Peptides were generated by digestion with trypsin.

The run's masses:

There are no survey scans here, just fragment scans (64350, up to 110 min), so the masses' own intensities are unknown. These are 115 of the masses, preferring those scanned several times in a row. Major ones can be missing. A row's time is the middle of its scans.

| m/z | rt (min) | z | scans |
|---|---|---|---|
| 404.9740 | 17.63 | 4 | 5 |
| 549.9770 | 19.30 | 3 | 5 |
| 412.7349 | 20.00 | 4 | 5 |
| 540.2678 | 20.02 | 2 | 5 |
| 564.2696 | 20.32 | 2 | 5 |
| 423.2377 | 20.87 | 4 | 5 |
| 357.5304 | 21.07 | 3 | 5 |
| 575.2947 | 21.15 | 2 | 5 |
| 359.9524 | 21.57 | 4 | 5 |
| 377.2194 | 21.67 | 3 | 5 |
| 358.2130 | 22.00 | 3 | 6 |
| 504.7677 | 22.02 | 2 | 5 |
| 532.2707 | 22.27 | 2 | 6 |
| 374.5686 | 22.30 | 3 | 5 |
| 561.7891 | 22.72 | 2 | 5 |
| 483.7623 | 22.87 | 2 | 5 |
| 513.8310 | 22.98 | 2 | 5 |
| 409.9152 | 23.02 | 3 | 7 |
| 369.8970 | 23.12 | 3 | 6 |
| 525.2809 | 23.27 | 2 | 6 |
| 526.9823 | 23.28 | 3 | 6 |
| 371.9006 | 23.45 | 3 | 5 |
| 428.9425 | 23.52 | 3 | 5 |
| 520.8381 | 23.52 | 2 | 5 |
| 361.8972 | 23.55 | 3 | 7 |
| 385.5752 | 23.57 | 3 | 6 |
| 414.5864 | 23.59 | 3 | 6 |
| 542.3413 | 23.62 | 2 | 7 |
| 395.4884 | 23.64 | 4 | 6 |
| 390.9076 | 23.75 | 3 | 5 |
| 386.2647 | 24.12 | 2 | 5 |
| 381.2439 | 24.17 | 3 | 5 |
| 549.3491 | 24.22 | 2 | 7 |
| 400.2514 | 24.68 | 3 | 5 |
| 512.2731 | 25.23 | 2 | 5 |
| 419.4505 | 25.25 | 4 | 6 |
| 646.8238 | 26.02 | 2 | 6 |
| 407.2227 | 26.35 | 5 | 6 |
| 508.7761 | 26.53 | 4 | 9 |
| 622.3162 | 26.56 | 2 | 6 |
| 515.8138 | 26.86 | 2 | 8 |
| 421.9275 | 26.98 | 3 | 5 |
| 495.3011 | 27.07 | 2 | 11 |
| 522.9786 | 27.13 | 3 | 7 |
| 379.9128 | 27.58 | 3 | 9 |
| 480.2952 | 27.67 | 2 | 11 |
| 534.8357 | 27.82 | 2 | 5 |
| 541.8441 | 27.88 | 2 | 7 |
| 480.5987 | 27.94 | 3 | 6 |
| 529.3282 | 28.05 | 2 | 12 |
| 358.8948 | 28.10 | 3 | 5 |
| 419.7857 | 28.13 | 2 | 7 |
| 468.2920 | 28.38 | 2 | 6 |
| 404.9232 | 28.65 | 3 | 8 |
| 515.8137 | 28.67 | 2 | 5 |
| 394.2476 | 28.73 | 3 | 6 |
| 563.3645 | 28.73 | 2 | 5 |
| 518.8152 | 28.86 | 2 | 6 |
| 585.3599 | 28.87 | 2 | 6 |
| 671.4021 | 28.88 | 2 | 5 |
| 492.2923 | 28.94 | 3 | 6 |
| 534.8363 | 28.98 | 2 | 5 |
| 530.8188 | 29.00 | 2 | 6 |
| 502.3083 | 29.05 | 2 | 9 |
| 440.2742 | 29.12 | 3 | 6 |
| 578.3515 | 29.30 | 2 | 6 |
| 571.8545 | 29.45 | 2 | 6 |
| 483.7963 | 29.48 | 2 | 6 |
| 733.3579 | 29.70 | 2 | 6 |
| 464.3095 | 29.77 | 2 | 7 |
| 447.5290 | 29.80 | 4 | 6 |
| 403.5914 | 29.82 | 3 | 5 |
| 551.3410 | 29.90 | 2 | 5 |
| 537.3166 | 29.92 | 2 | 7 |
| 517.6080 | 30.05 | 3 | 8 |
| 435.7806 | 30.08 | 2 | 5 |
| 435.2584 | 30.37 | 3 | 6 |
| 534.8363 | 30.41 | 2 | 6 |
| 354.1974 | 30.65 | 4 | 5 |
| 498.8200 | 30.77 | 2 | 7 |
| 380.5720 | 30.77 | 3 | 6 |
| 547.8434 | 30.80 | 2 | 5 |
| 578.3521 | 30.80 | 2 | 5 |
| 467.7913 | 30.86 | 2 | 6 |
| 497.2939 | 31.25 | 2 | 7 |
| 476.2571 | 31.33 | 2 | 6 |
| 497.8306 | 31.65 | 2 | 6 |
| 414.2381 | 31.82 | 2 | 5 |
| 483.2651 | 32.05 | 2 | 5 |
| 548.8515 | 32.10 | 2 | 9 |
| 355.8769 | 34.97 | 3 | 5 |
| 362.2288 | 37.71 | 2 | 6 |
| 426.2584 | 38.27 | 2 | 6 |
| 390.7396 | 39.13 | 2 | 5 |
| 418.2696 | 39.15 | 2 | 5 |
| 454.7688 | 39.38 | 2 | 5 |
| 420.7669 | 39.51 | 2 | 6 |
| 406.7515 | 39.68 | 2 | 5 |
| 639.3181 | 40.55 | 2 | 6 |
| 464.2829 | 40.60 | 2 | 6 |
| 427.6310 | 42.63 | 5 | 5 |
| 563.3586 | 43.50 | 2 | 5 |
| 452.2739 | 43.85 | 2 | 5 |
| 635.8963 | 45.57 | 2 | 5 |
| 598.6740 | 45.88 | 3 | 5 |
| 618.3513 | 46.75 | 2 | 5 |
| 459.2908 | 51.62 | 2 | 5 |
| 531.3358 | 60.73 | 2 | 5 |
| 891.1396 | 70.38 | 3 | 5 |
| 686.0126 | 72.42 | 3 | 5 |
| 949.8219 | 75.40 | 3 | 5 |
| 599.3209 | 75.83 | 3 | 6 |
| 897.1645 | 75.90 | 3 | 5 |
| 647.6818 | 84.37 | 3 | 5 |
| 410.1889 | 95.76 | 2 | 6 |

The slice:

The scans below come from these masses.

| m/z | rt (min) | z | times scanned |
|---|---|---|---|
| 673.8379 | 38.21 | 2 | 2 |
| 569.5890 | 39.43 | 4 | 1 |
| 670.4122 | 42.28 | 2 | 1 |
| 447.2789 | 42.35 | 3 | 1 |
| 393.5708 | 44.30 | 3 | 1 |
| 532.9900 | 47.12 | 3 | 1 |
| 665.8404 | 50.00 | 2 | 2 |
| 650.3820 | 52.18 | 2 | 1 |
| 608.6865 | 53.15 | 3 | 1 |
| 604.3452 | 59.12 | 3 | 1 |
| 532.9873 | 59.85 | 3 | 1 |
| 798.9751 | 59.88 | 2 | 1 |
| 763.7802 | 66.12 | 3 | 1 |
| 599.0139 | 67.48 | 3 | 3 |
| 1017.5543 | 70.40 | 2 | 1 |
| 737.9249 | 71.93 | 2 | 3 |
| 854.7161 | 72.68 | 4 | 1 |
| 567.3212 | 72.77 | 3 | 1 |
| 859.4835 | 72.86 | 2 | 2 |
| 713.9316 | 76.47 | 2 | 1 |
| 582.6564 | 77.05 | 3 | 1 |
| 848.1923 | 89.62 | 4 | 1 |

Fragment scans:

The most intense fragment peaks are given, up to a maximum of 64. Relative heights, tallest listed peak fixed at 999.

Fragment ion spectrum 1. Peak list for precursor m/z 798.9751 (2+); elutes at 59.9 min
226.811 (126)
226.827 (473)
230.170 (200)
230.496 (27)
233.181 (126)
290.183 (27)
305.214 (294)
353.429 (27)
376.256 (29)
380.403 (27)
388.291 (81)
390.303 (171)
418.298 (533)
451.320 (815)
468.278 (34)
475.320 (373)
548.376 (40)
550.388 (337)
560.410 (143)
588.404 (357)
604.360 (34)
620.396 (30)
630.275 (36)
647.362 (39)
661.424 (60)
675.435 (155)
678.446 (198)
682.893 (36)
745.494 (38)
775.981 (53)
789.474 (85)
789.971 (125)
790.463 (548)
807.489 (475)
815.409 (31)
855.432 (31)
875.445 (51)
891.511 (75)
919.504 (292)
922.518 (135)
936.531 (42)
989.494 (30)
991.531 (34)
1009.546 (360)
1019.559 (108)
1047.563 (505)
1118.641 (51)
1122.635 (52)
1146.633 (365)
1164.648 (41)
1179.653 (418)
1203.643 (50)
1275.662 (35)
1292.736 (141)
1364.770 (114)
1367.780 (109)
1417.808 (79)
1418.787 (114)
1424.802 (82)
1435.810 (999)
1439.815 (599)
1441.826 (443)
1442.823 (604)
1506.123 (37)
Best candidate: [TMTpro]-LGISDEQVK[TMTpro] - confident, 99%
Peak identities: 305.214 tag ion | 390.303 a1 | 418.298 b1 | 451.320 y1 | 475.320 b2 | 550.388 y2 | 560.410 a3 | 588.404 b3 | 661.424 y3-NH3 | 675.435 b4 | 678.446 y3 | 789.474 y4-H2O | 789.971 p-H2O 2+ | 790.463 b5 | 807.489 y4 | 891.511 a6 | 919.504 b6 | 922.518 y5 | 991.531 y6-H2O | 1009.546 y6 | 1047.563 b7 | 1118.641 a8 | 1122.635 y7 | 1146.633 b8 | 1179.653 y8

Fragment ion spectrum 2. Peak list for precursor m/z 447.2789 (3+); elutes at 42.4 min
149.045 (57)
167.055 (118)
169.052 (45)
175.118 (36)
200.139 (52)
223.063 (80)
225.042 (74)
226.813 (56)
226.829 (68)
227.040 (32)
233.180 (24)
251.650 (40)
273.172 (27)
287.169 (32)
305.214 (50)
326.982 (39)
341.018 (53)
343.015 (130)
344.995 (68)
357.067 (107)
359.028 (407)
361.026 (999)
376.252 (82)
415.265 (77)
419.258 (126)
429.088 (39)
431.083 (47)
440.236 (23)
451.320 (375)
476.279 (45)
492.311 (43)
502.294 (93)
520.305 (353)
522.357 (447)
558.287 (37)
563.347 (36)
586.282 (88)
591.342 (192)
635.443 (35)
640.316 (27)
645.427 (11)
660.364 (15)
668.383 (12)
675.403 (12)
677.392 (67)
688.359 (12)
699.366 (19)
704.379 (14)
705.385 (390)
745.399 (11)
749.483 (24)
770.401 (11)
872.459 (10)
Best candidate: [TMTpro]-NTANIAK[TMTpro] - confident, 99%
Peak identities: 305.214 tag ion | 419.258 b1 | 451.320 y1 | 492.311 a2 | 502.294 b2-H2O | 520.305 b2 | 522.357 y2 | 563.347 a3 | 591.342 b3 | 635.443 y3 | 677.392 a4 | 688.359 b4-NH3 | 705.385 b4 | 749.483 y4

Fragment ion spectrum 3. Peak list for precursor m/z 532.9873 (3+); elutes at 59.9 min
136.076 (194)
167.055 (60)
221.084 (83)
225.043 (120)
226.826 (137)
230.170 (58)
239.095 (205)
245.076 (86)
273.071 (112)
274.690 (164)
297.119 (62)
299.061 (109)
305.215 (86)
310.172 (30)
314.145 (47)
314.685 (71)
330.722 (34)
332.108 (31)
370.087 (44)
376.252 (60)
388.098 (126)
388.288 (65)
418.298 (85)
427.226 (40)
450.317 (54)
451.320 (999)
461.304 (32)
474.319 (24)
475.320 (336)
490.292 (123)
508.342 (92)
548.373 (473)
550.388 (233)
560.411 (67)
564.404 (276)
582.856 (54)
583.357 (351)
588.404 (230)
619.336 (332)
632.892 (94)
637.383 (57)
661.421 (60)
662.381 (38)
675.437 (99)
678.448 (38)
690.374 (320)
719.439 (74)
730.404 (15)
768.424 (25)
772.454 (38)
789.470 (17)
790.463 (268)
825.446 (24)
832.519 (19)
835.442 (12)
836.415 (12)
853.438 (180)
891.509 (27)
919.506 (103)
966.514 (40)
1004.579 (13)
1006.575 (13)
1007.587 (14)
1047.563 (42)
Same neutral mass as scan 1, in a different charge state and at about the same time. The peaks in common include scan 1's b3, b4, b5, b6, b7, y1, y2 and y3.
Best candidate: [TMTpro]-LGISDEQVK[TMTpro] - confident, 99%
Peak identities: 305.215 tag ion | 332.108 int(SDE) | 418.298 b1 | 451.320 y1 | 475.320 b2 | 550.388 y2 | 560.411 a3 | 588.404 b3 | 661.421 y3-NH3 | 675.437 b4 | 678.448 y3 | 772.454 b5-H2O | 790.463 b5 | 891.509 a6 | 919.506 b6 | 1047.563 b7

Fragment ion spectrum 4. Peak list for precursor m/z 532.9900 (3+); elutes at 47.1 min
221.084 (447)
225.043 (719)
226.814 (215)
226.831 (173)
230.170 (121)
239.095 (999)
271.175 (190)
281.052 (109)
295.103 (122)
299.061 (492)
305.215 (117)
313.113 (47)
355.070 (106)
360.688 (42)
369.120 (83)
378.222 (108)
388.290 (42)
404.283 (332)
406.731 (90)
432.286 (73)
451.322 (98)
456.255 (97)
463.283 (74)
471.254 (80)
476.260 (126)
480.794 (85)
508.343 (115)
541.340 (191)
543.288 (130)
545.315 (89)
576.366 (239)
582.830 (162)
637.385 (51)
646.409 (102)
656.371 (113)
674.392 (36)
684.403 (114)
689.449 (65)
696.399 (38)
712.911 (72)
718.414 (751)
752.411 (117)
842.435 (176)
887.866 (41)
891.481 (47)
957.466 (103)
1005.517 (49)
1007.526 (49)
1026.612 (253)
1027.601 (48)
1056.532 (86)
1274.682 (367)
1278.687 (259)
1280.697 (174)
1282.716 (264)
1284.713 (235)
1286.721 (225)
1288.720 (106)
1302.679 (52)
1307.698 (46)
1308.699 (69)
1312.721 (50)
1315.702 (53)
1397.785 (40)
Best candidate: [TMTpro]-TGLIRDEGK[TMTpro] - fairly confident, 90%
Peak identities: 305.215 tag ion | 451.322 y1 | 463.283 b2 | 480.794 b6 2+ | 508.343 y2 | 545.315 b7 2+ | 576.366 b3 | 637.385 y3 | 689.449 b4 | 752.411 y4 | 891.481 y5-NH3

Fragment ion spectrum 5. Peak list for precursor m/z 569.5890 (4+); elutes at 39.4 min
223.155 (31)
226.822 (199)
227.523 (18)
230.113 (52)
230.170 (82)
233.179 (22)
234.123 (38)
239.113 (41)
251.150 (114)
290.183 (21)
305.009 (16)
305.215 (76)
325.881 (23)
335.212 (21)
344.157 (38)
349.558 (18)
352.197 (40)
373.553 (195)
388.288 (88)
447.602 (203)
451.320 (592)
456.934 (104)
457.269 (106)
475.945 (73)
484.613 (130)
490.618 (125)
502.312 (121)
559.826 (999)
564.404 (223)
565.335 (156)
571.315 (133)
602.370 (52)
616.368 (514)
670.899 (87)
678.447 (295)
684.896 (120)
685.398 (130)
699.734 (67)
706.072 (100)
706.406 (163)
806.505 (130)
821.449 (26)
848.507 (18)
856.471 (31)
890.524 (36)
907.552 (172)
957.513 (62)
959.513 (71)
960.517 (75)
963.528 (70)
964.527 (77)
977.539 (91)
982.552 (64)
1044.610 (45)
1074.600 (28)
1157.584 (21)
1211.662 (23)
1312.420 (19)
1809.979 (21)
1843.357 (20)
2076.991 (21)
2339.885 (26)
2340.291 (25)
Best candidate: [TMTpro]-EK[TMTpro]HDLHTQNIK[TMTpro] - confident, 99%
Peak identities: 223.155 int(LH-CO) | 230.113 int(TQ) | 239.113 int(HT) | 251.150 int(LH) | 305.215 tag ion | 335.212 b3 3+ | 344.157 int(TQN) | 352.197 int(LHT) | 373.553 b4 3+ | 451.320 y1 | 456.934 b6 3+ | 457.269 b6 3+ isotope | 490.618 b7 3+ | 502.312 b3 2+ | 559.826 b4 2+ | 564.404 y2 | 565.335 p-NH3 4+ | 571.315 b9 3+ | 616.368 b5 2+ | 678.447 y3 | 684.896 b6 2+ | 685.398 int(K[TMTpro]HD) | 806.505 y4 | 856.471 b9 2+ | 890.524 y5-NH3 | 907.552 y5 | 1044.610 y6

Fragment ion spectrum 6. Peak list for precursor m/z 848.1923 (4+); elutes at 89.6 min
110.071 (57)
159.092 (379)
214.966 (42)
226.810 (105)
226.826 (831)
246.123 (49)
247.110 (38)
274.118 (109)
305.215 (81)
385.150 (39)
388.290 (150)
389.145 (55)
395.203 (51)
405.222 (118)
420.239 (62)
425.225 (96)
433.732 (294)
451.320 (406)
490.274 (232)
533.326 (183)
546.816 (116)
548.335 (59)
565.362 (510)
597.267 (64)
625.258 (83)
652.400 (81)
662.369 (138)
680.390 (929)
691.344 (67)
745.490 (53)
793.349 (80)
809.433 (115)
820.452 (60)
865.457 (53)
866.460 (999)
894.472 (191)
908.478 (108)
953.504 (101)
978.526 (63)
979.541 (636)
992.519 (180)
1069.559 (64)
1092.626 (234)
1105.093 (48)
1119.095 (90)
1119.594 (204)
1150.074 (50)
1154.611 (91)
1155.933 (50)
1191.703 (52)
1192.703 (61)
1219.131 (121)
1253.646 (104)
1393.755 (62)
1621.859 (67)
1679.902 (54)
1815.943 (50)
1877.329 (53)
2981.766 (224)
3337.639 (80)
Best candidate: [TMTpro]-DLFEGLLVSDLDGHPAPGVAESWDNK[TMTpro] - fairly confident, 95%
Peak identities: 110.071 Imm-H | 159.092 Imm-W | 246.123 int(SW-CO) | 274.118 int(SW) | 305.215 tag ion | 389.145 int(SWD) | 420.239 b1 | 425.225 y4-NH3 2+ | 451.320 y1 | 533.326 b2 | 548.335 y2-NH3 | 565.362 y2 | 652.400 a3 | 680.390 b3 | 809.433 b4 | 866.460 b5 | 908.478 b14 2+ | 953.504 y5 | 979.541 b6 | 992.519 b16 2+ | 1069.559 b18 2+ | 1092.626 b7 | 1119.095 b19 2+ | 1119.594 b19 2+ isotope | 1154.611 b20 2+ | 1191.703 b8 | 1192.703 b8 isotope | 1219.131 b21 2+ | 1253.646 b22-H2O 2+ | 1393.755 b10 | 1621.859 b12 | 1815.943 b14

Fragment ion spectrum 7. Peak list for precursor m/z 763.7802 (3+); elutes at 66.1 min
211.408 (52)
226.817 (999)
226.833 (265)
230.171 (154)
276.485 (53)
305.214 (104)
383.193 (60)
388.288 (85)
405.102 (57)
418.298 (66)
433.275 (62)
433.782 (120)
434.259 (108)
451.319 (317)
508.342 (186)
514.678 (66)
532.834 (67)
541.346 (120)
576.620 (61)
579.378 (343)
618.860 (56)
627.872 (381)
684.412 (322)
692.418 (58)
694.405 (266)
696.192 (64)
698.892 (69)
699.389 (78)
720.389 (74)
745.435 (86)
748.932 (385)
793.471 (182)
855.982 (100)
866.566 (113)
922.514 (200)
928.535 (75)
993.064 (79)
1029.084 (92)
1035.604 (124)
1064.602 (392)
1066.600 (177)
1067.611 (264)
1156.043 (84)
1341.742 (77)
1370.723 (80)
Best candidate: [TMTpro]-EK[TMTpro]PTW[Trp->Kynurenin]LEVDAGK[TMTpro] - fairly confident, 90%
Peak identities: 305.214 tag ion | 433.782 b2 2+ | 434.259 b1 | 451.319 y1 | 508.342 y2 | 532.834 b4 2+ | 579.378 y3 | 618.860 b5-H2O 2+ | 627.872 b5 2+ | 684.412 b6 2+ | 694.405 y4 | 748.932 b7 2+ | 793.471 y5 | 855.982 b9 2+ | 866.566 b2 | 922.514 y6 | 928.535 y11 2+ | 1035.604 y7

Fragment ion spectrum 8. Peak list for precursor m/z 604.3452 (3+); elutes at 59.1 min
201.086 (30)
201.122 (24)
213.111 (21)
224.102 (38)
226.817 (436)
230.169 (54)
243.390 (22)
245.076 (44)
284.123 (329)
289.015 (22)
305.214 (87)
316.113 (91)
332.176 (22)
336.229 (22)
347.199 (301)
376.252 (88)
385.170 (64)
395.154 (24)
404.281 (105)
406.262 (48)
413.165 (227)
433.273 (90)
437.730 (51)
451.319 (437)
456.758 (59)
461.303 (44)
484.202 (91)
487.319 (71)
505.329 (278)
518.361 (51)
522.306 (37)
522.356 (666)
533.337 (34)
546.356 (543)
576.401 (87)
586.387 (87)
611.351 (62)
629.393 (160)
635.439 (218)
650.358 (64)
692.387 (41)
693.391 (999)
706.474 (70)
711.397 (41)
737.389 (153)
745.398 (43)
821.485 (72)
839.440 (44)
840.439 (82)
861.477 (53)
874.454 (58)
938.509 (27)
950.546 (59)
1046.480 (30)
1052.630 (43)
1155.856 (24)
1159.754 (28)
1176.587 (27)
Best candidate: [TMTpro]-AGLM[Oxidation]PADEAIAK[TMTpro] - confident, 99%
Peak identities: 201.086 int(EA) | 245.076 int(DE) | 284.123 int(PAD) | 305.214 tag ion | 316.113 int(ADE) | 376.252 b1 | 413.165 int(PADE) | 433.273 b2 | 451.319 y1 | 484.202 int(PADEA) | 505.329 y2-NH3 | 518.361 a3 | 522.356 y2 | 546.356 b3 | 629.393 b4-CH4SO | 635.439 y3 | 693.391 b4 | 706.474 y4 | 861.477 b6 | 950.546 y6 | 1176.587 b9
Probable second peptide in the scan: [TMTpro]-TYAAEVHSGFASLR, charge 3, m/z 604.99; its peaks: 650.358 y6 | 711.397 b4 | 737.389 y7 | 840.439 b5 | 874.454 y8

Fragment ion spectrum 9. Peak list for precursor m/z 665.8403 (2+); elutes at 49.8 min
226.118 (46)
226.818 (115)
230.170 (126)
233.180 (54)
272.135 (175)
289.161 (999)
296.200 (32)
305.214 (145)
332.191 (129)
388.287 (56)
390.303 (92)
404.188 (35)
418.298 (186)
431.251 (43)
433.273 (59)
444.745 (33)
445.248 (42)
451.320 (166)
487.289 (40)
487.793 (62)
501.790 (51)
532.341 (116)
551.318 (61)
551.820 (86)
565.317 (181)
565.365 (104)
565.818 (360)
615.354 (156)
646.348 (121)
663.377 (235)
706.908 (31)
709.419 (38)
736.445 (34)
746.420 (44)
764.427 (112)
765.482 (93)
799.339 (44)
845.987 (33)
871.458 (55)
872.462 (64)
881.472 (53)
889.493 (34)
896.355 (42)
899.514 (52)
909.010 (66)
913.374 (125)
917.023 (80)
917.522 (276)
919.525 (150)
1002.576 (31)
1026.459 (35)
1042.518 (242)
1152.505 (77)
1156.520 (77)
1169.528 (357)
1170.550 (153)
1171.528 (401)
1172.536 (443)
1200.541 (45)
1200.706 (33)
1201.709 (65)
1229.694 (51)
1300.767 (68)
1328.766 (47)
Best candidate: [TMTpro]-INMTYDNR - confident, 99%
Peak identities: 272.135 y2-NH3 | 289.161 y2 | 305.214 tag ion | 390.303 a1 | 404.188 y3 | 418.298 b1 | 532.341 b2 | 646.348 b3-NH3 | 663.377 b3 | 746.420 b4-H2O | 764.427 b4 | 799.339 y6 | 896.355 y7-NH3 | 913.374 y7 | 1042.518 b6

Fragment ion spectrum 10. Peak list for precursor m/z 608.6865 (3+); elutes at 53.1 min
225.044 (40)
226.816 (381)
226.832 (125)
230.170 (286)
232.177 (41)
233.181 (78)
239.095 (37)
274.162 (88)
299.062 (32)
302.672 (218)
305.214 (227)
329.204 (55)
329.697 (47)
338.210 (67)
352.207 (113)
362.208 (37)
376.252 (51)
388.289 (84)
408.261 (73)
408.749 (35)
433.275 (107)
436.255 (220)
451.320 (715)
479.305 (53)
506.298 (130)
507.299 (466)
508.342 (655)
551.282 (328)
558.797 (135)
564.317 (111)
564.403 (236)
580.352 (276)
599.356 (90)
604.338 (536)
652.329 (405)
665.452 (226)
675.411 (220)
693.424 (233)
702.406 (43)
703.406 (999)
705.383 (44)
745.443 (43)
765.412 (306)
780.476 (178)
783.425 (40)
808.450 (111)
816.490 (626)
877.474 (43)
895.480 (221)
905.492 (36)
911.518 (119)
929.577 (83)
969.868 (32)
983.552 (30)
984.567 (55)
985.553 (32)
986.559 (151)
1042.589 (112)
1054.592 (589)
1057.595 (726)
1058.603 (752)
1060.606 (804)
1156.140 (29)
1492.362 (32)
Best candidate: [TMTpro]-QNGVLISN[Deamidated]GQGK[TMTpro] - fairly confident, 90%
Peak identities: 305.214 tag ion | 433.275 b1 | 451.320 y1 | 508.342 y2 | 604.338 b3 | 675.411 y4-H2O | 693.424 y4 | 703.406 b4 | 808.450 y5 | 816.490 b5 | 877.474 y6-H2O | 895.480 y6 | 929.577 b6

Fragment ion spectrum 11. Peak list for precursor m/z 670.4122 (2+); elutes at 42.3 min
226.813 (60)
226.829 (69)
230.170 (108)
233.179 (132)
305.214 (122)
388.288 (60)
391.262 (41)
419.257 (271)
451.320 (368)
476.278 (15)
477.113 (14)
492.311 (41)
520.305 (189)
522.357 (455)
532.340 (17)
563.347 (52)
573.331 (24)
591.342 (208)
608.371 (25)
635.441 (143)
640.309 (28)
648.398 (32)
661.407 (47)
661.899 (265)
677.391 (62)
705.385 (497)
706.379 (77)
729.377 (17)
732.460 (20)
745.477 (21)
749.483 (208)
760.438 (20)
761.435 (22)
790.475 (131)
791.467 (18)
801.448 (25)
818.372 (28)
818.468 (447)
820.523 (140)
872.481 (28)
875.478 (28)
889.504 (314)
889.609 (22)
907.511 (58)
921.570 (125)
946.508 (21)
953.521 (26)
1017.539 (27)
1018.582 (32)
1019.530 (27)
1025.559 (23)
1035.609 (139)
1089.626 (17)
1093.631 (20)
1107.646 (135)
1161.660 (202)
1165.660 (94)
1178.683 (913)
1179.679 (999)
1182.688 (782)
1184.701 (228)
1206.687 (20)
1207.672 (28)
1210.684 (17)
Same neutral mass as scan 2, at another charge and at about the same time. Shared peaks include scan 2's b1, b2, b3, b4, y1, y2, y3 and y4.
Best candidate: [TMTpro]-NTANIAK[TMTpro] - confident, 99%
Peak identities: 305.214 tag ion | 391.262 a1 | 419.257 b1 | 451.320 y1 | 492.311 a2 | 520.305 b2 | 522.357 y2 | 563.347 a3 | 573.331 b3-H2O | 591.342 b3 | 635.441 y3 | 661.407 p-H2O 2+ | 661.899 p-NH3 2+ | 677.391 a4 | 705.385 b4 | 732.460 y4-NH3 | 749.483 y4 | 790.475 a5 | 801.448 b5-NH3 | 818.468 b5 | 820.523 y5 | 872.481 b6-NH3 | 889.504 b6 | 921.570 y6

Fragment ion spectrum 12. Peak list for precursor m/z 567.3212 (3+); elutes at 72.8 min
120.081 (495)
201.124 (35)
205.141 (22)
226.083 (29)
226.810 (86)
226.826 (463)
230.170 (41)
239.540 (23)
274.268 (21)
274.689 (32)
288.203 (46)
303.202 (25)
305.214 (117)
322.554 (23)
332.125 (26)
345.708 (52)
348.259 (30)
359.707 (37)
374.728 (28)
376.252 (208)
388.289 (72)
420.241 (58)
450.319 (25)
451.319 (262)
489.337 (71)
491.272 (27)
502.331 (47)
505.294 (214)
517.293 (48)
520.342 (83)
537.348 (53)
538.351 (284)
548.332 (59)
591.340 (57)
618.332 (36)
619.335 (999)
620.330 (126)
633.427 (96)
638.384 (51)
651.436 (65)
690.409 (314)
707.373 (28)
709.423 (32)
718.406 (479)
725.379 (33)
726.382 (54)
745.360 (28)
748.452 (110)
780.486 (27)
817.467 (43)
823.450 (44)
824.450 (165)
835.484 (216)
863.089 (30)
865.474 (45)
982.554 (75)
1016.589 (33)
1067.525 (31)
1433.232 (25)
Best candidate: [TMTpro]-AENVFSD[Dehydrated]LSK[TMTpro] - leaning, 70%; else [TMTpro]-AENVFSDLS[Dehydrated]K[TMTpro] - doubtful, 15%
Localization is not certain.
Peak identities (top candidate): 120.081 Imm-F | 201.124 int(LS) | 305.214 tag ion | 332.125 int(FSD[Dehydrated]) | 348.259 a1 | 374.728 y4 2+ | 376.252 b1 | 451.319 y1 | 505.294 b2 | 520.342 y2-H2O | 538.351 y2 | 591.340 a3 | 619.335 b3 | 633.427 y3-H2O | 651.436 y3 | 690.409 a4 | 718.406 b4 | 748.452 y4 | 817.467 y5-H2O | 835.484 y5 | 865.474 b5 | 982.554 y6

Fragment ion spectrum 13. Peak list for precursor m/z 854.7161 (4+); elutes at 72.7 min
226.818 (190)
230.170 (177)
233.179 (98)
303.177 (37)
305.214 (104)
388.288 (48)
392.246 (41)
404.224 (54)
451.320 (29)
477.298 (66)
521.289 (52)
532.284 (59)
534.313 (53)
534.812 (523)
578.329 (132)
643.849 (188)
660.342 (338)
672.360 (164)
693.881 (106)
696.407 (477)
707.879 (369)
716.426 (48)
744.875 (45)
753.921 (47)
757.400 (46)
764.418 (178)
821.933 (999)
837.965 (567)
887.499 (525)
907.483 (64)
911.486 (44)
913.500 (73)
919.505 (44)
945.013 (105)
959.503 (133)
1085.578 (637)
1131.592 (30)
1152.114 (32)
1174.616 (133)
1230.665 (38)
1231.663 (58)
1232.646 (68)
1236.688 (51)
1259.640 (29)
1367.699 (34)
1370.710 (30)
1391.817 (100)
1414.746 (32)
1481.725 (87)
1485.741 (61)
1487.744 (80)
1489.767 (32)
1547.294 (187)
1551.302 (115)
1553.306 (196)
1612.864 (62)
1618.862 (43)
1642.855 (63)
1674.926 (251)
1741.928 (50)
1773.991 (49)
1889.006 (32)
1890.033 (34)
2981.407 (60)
Best candidate: [TMTpro]-SEK[TMTpro]DSMGAIDVPADK[TMTpro]LWGAQTQR - confident, 99%
Peak identities: 303.177 y2 | 305.214 tag ion | 392.246 b1 | 404.224 y3 | 477.298 b3 2+ | 521.289 b2 | 532.284 y4 | 534.812 b4 2+ | 578.329 b5 2+ | 643.849 b6 2+ | 660.342 y6 | 672.360 b7 2+ | 696.407 y9 2+ | 707.879 b8 2+ | 716.426 int(PADK[TMTpro]) | 753.921 y10 2+ | 764.418 b9 2+ | 821.933 b10 2+ | 837.965 y12 2+ | 887.499 y13 2+ | 911.486 b12-NH3 2+ | 919.505 b17 3+ | 945.013 y14 2+ | 959.503 y8 | 1174.616 y19 2+ | 1391.817 y9 | 1414.746 b8 | 1612.864 b22-NH3 2+ | 1642.855 b10 | 1674.926 y12 | 1741.928 b11 | 1773.991 y13 | 1889.006 y14

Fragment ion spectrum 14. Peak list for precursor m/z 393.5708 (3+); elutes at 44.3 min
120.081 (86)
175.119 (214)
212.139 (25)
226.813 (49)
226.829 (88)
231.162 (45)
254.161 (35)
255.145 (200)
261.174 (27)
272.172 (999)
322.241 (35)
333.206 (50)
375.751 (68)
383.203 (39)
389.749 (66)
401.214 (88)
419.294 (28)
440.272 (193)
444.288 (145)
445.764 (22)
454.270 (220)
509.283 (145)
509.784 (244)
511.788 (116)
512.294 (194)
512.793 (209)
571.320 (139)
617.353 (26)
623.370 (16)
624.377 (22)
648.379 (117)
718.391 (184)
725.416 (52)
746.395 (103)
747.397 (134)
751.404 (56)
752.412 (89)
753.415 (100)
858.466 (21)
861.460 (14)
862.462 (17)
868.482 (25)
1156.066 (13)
Best candidate: [TMTpro]-RFGIEPR - confident, 99%
Peak identities: 120.081 Imm-F | 175.119 y1 | 231.162 b1 2+ | 254.161 y2-H2O | 255.145 y2-NH3 | 272.172 y2 | 333.206 b3 2+ | 383.203 y3-H2O | 389.749 b4 2+ | 401.214 y3 | 454.270 b5 2+ | 571.320 y5 | 648.379 b3-NH3 | 718.391 y6

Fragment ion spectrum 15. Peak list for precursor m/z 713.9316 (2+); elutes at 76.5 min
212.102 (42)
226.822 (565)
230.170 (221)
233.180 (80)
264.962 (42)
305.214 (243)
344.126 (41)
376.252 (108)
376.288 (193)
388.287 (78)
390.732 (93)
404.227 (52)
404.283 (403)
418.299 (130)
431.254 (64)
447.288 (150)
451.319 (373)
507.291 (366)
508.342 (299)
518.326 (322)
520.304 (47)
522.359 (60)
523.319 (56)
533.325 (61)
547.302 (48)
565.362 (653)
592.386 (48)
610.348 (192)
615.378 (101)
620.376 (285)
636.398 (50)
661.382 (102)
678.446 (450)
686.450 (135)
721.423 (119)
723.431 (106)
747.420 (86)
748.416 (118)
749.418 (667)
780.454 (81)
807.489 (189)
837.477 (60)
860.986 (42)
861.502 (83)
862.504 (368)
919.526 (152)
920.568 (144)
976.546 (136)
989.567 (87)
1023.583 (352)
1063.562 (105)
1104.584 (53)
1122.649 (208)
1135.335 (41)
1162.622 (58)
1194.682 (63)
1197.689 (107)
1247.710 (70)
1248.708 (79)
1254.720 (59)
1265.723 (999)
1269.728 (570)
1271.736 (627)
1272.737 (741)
Best candidate: [TMTpro]-VCLELGGK[TMTpro] - confident, 99%
Peak identities: 305.214 tag ion | 376.288 a1 | 404.283 b1 | 451.319 y1 | 507.291 b2 | 508.342 y2 | 565.362 y3 | 592.386 a3 | 620.376 b3 | 678.446 y4 | 721.423 a4 | 749.418 b4 | 807.489 y5 | 862.504 b5 | 919.526 b6 | 920.568 y6 | 976.546 b7 | 1023.583 y7

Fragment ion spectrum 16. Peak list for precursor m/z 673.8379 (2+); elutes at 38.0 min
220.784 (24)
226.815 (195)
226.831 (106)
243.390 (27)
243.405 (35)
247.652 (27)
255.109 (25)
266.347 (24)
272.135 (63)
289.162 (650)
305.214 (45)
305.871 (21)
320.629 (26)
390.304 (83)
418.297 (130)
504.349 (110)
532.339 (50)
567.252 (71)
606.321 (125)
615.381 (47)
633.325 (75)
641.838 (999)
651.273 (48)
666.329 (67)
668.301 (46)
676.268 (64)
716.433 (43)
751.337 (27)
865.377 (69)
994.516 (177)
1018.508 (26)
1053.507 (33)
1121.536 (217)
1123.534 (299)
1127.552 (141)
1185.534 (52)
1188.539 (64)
Against scan 9, the neutral mass is about 16.00 Da heavier. The peaks in common include that scan's b1, b2 and y2.
Best candidate: [TMTpro]-INM[Oxidation]TYDNR - confident, 99%
Peak identities: 272.135 y2-NH3 | 289.162 y2 | 305.214 tag ion | 390.304 a1 | 418.297 b1 | 504.349 a2 | 532.339 b2 | 567.252 y4 | 615.381 b3-CH4SO | 641.838 p-CH4SO 2+ | 651.273 y5-NH3 | 668.301 y5 | 751.337 y6-CH4SO | 865.377 y7-CH4SO | 994.516 b6-CH4SO

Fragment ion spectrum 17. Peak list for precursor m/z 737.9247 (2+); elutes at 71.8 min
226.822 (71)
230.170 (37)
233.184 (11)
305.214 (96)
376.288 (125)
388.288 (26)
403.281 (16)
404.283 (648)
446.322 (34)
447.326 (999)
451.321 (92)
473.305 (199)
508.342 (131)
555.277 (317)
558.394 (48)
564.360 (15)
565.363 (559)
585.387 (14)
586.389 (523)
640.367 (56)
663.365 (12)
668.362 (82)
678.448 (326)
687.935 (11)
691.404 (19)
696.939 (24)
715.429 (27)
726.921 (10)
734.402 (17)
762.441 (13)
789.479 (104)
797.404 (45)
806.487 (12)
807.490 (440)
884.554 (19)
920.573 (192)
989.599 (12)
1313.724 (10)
Against scan 15, this peptide measures about 47.99 Da heavier. The peaks in common include scan 15's b1, y1, y2, y3, y4, y5 and y6. Moved by the same mass: scan 15's b2 to 555.277, b3 to 668.362, b4 to 797.404.
Best candidate: [TMTpro]-VC[Trioxidation]LELGGK[TMTpro] - fairly confident, 90%
Peak identities: 305.214 tag ion | 376.288 a1 | 404.283 b1 | 451.321 y1 | 508.342 y2 | 555.277 b2 | 565.363 y3 | 640.367 a3 | 668.362 b3 | 678.448 y4 | 789.479 y5-H2O | 797.404 b4 | 807.490 y5 | 920.573 y6

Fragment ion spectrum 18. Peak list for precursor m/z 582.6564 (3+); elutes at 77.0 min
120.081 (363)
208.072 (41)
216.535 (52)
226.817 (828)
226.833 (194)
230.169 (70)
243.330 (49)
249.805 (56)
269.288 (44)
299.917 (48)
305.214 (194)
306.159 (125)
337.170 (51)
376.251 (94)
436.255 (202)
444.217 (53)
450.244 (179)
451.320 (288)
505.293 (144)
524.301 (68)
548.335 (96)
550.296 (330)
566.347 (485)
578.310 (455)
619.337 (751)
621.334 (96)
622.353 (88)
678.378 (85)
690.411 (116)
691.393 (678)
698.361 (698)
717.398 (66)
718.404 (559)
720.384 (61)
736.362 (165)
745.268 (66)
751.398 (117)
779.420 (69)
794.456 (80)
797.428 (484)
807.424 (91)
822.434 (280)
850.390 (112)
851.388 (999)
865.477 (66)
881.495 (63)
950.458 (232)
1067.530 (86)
Best candidate: [TMTpro]-AENVFSDLS[Formyl]K[TMTpro] - fairly confident, 90%
Peak identities: 120.081 Imm-F | 305.214 tag ion | 376.251 b1 | 451.320 y1 | 505.293 b2 | 548.335 y2-H2O | 566.347 y2 | 619.337 b3 | 621.334 y8 2+ | 690.411 a4 | 718.404 b4 | 794.456 y4 | 865.477 b5 | 881.495 y5 | 1067.530 b7

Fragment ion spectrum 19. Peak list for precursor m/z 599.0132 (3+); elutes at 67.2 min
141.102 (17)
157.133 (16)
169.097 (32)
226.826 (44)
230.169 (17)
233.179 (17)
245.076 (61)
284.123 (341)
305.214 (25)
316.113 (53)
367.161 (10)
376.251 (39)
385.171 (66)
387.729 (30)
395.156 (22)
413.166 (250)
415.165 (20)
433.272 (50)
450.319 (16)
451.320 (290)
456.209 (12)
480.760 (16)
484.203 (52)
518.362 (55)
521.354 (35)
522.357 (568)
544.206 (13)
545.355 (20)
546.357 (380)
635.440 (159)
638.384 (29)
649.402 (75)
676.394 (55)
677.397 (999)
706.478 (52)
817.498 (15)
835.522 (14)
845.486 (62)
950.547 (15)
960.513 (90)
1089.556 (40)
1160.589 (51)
Against scan 8, this peptide measures about 16.00 Da lighter. Recurring here: scan 8's b1, b2, b3, y1, y2, y3, y4 and y6. Moved by the same mass: scan 8's b4 to 677.397, b6 to 845.486, b9 to 1160.589.
Best candidate: [TMTpro]-AGLMPADEAIAK[TMTpro] - confident, 99%
Peak identities: 141.102 int(PA-CO) | 169.097 int(PA) | 245.076 int(DE) | 284.123 int(PAD) | 305.214 tag ion | 316.113 int(ADE) | 376.251 b1 | 413.166 int(PADE) | 415.165 int(MPAD) | 433.272 b2 | 451.320 y1 | 484.203 int(PADEA) | 518.362 a3 | 522.357 y2 | 546.357 b3 | 635.440 y3 | 649.402 a4 | 677.397 b4 | 706.478 y4 | 835.522 y5 | 845.486 b6 | 950.547 y6 | 960.513 b7 | 1089.556 b8 | 1160.589 b9

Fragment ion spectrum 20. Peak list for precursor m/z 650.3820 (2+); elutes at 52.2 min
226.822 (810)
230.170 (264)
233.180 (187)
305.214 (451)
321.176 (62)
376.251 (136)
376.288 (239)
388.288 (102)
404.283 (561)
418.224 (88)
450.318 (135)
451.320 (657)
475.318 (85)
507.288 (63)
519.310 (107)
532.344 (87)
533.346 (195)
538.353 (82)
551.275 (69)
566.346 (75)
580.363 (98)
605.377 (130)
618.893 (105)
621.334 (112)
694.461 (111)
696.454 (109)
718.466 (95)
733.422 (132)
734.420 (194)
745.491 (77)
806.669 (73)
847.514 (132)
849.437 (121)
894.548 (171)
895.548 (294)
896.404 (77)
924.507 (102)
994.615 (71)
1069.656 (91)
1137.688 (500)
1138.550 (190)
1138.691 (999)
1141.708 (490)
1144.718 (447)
Best candidate: [TMTpro]-AMAAAEK[TMTpro] - fairly confident, 90%
Peak identities: 305.214 tag ion | 376.251 b1 | 451.320 y1 | 507.288 b2 | 580.363 y2 | 849.437 b6 | 924.507 y6

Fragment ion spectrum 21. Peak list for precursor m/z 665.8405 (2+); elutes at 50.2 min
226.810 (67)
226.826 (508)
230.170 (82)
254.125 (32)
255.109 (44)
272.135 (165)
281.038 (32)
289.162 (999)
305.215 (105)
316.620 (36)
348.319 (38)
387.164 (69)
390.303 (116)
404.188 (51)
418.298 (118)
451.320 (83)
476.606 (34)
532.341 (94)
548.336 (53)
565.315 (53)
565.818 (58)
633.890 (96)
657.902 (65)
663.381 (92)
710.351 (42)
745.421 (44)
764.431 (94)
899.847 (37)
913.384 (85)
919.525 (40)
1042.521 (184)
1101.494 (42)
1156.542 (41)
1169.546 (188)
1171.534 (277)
Same precursor as scan 9 and at about the same time. Recurring here: scan 9's b1, b2, b3, b4, b6, y2, y3 and y7.
Best candidate: [TMTpro]-INMTYDNR - confident, 99%
Peak identities: 272.135 y2-NH3 | 289.162 y2 | 305.215 tag ion | 387.164 y3-NH3 | 390.303 a1 | 404.188 y3 | 418.298 b1 | 532.341 b2 | 663.381 b3 | 764.431 b4 | 913.384 y7 | 1042.521 b6

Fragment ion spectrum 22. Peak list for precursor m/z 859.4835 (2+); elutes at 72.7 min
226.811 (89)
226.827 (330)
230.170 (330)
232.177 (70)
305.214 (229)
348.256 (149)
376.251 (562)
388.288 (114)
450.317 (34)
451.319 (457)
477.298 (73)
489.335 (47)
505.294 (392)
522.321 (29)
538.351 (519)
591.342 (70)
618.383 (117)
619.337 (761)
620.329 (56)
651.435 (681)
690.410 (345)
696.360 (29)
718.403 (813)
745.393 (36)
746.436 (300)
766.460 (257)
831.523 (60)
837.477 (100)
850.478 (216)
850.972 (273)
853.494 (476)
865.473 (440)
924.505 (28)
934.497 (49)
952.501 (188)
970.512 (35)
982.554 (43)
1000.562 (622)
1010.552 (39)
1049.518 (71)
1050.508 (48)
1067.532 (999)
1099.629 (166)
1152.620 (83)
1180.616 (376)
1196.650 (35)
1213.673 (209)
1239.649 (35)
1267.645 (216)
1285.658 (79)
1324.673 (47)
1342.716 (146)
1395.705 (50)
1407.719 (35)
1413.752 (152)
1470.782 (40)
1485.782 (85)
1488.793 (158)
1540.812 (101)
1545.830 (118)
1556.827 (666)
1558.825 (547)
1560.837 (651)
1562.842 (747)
Relative to scan 18, the neutral mass is about 27.99 Da lighter. Shared peaks include scan 18's b1, b2, b3, b4, b5, b7 and y1. Shifted by that mass: scan 18's y2 to 538.351, y4 to 766.460, y5 to 853.494.
Best candidate: [TMTpro]-AENVFSDLSK[TMTpro] - confident, 99%
Peak identities: 305.214 tag ion | 348.256 a1 | 376.251 b1 | 451.319 y1 | 477.298 a2 | 505.294 b2 | 538.351 y2 | 591.342 a3 | 619.337 b3 | 651.435 y3 | 690.410 a4 | 718.403 b4 | 766.460 y4 | 837.477 a5 | 850.478 p-H2O 2+ | 850.972 p-NH3 2+ | 853.494 y5 | 865.473 b5 | 924.505 a6 | 934.497 b6-H2O | 952.501 b6 | 982.554 y6-H2O | 1000.562 y6 | 1049.518 b7-H2O | 1050.508 b7-NH3 | 1067.532 b7 | 1099.629 y7 | 1152.620 a8 | 1180.616 b8 | 1196.650 y8-NH3 | 1213.673 y8 | 1239.649 a9 | 1267.645 b9 | 1342.716 y9

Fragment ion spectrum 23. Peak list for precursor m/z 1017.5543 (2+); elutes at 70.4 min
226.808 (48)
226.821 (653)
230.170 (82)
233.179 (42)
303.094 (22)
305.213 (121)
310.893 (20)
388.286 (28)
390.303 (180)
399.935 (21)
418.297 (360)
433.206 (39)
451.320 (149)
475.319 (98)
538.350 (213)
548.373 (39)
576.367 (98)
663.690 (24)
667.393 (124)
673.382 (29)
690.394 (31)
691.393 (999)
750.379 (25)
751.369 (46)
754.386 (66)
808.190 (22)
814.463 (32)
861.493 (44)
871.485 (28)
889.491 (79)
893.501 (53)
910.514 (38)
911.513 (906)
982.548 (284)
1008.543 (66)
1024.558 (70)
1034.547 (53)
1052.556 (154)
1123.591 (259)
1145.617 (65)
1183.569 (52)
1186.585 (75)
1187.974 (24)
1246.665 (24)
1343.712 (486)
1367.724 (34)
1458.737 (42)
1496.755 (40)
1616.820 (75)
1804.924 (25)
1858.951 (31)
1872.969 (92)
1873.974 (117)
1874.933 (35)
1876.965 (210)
Best candidate: [TMTpro]-IGTDPTYAPFESK[TMTpro] - confident, 99%
Peak identities: 305.213 tag ion | 390.303 a1 | 418.297 b1 | 433.206 int(PTYA) | 451.320 y1 | 475.319 b2 | 538.350 y2 | 548.373 a3 | 576.367 b3 | 667.393 y3 | 673.382 b4-H2O | 691.393 b4 | 814.463 y4 | 861.493 a6 | 871.485 b6-H2O | 889.491 b6 | 893.501 y5-H2O | 911.513 y5 | 982.548 y6 | 1008.543 p-H2O 2+ | 1024.558 a7 | 1034.547 b7-H2O | 1052.556 b7 | 1123.591 b8 | 1145.617 y7 | 1246.665 y8 | 1343.712 y9 | 1367.724 b10 | 1458.737 y10 | 1496.755 b11 | 1616.820 y12

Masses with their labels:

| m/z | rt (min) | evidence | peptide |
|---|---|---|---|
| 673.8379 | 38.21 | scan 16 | [TMTpro]-INM[Oxidation]TYDNR |
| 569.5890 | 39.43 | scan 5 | [TMTpro]-EK[TMTpro]HDLHTQNIK[TMTpro] |
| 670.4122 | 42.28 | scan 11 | [TMTpro]-NTANIAK[TMTpro] |
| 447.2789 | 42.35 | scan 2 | [TMTpro]-NTANIAK[TMTpro] |
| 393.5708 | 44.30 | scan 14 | [TMTpro]-RFGIEPR |
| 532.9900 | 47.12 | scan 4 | [TMTpro]-TGLIRDEGK[TMTpro] |
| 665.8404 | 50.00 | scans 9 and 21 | [TMTpro]-INMTYDNR |
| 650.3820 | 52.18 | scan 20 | [TMTpro]-AMAAAEK[TMTpro] |
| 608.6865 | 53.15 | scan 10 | [TMTpro]-QNGVLISN[Deamidated]GQGK[TMTpro] |
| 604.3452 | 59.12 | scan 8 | [TMTpro]-AGLM[Oxidation]PADEAIAK[TMTpro] |
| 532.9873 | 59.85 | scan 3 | [TMTpro]-LGISDEQVK[TMTpro] |
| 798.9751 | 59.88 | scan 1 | [TMTpro]-LGISDEQVK[TMTpro] |
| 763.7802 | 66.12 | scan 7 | [TMTpro]-EK[TMTpro]PTW[Trp->Kynurenin]LEVDAGK[TMTpro] |
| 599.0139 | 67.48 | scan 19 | [TMTpro]-AGLMPADEAIAK[TMTpro] |
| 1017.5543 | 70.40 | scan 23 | [TMTpro]-IGTDPTYAPFESK[TMTpro] |
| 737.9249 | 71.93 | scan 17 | [TMTpro]-VC[Trioxidation]LELGGK[TMTpro] |
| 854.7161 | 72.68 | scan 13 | [TMTpro]-SEK[TMTpro]DSMGAIDVPADK[TMTpro]LWGAQTQR |
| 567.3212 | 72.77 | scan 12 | [TMTpro]-AENVFSD[Dehydrated]LSK[TMTpro] (site uncertain) |
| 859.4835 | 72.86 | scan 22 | [TMTpro]-AENVFSDLSK[TMTpro] |
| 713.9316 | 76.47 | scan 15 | [TMTpro]-VCLELGGK[TMTpro] |
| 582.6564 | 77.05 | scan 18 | [TMTpro]-AENVFSDLS[Formyl]K[TMTpro] |
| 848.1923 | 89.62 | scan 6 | [TMTpro]-DLFEGLLVSDLDGHPAPGVAESWDNK[TMTpro] |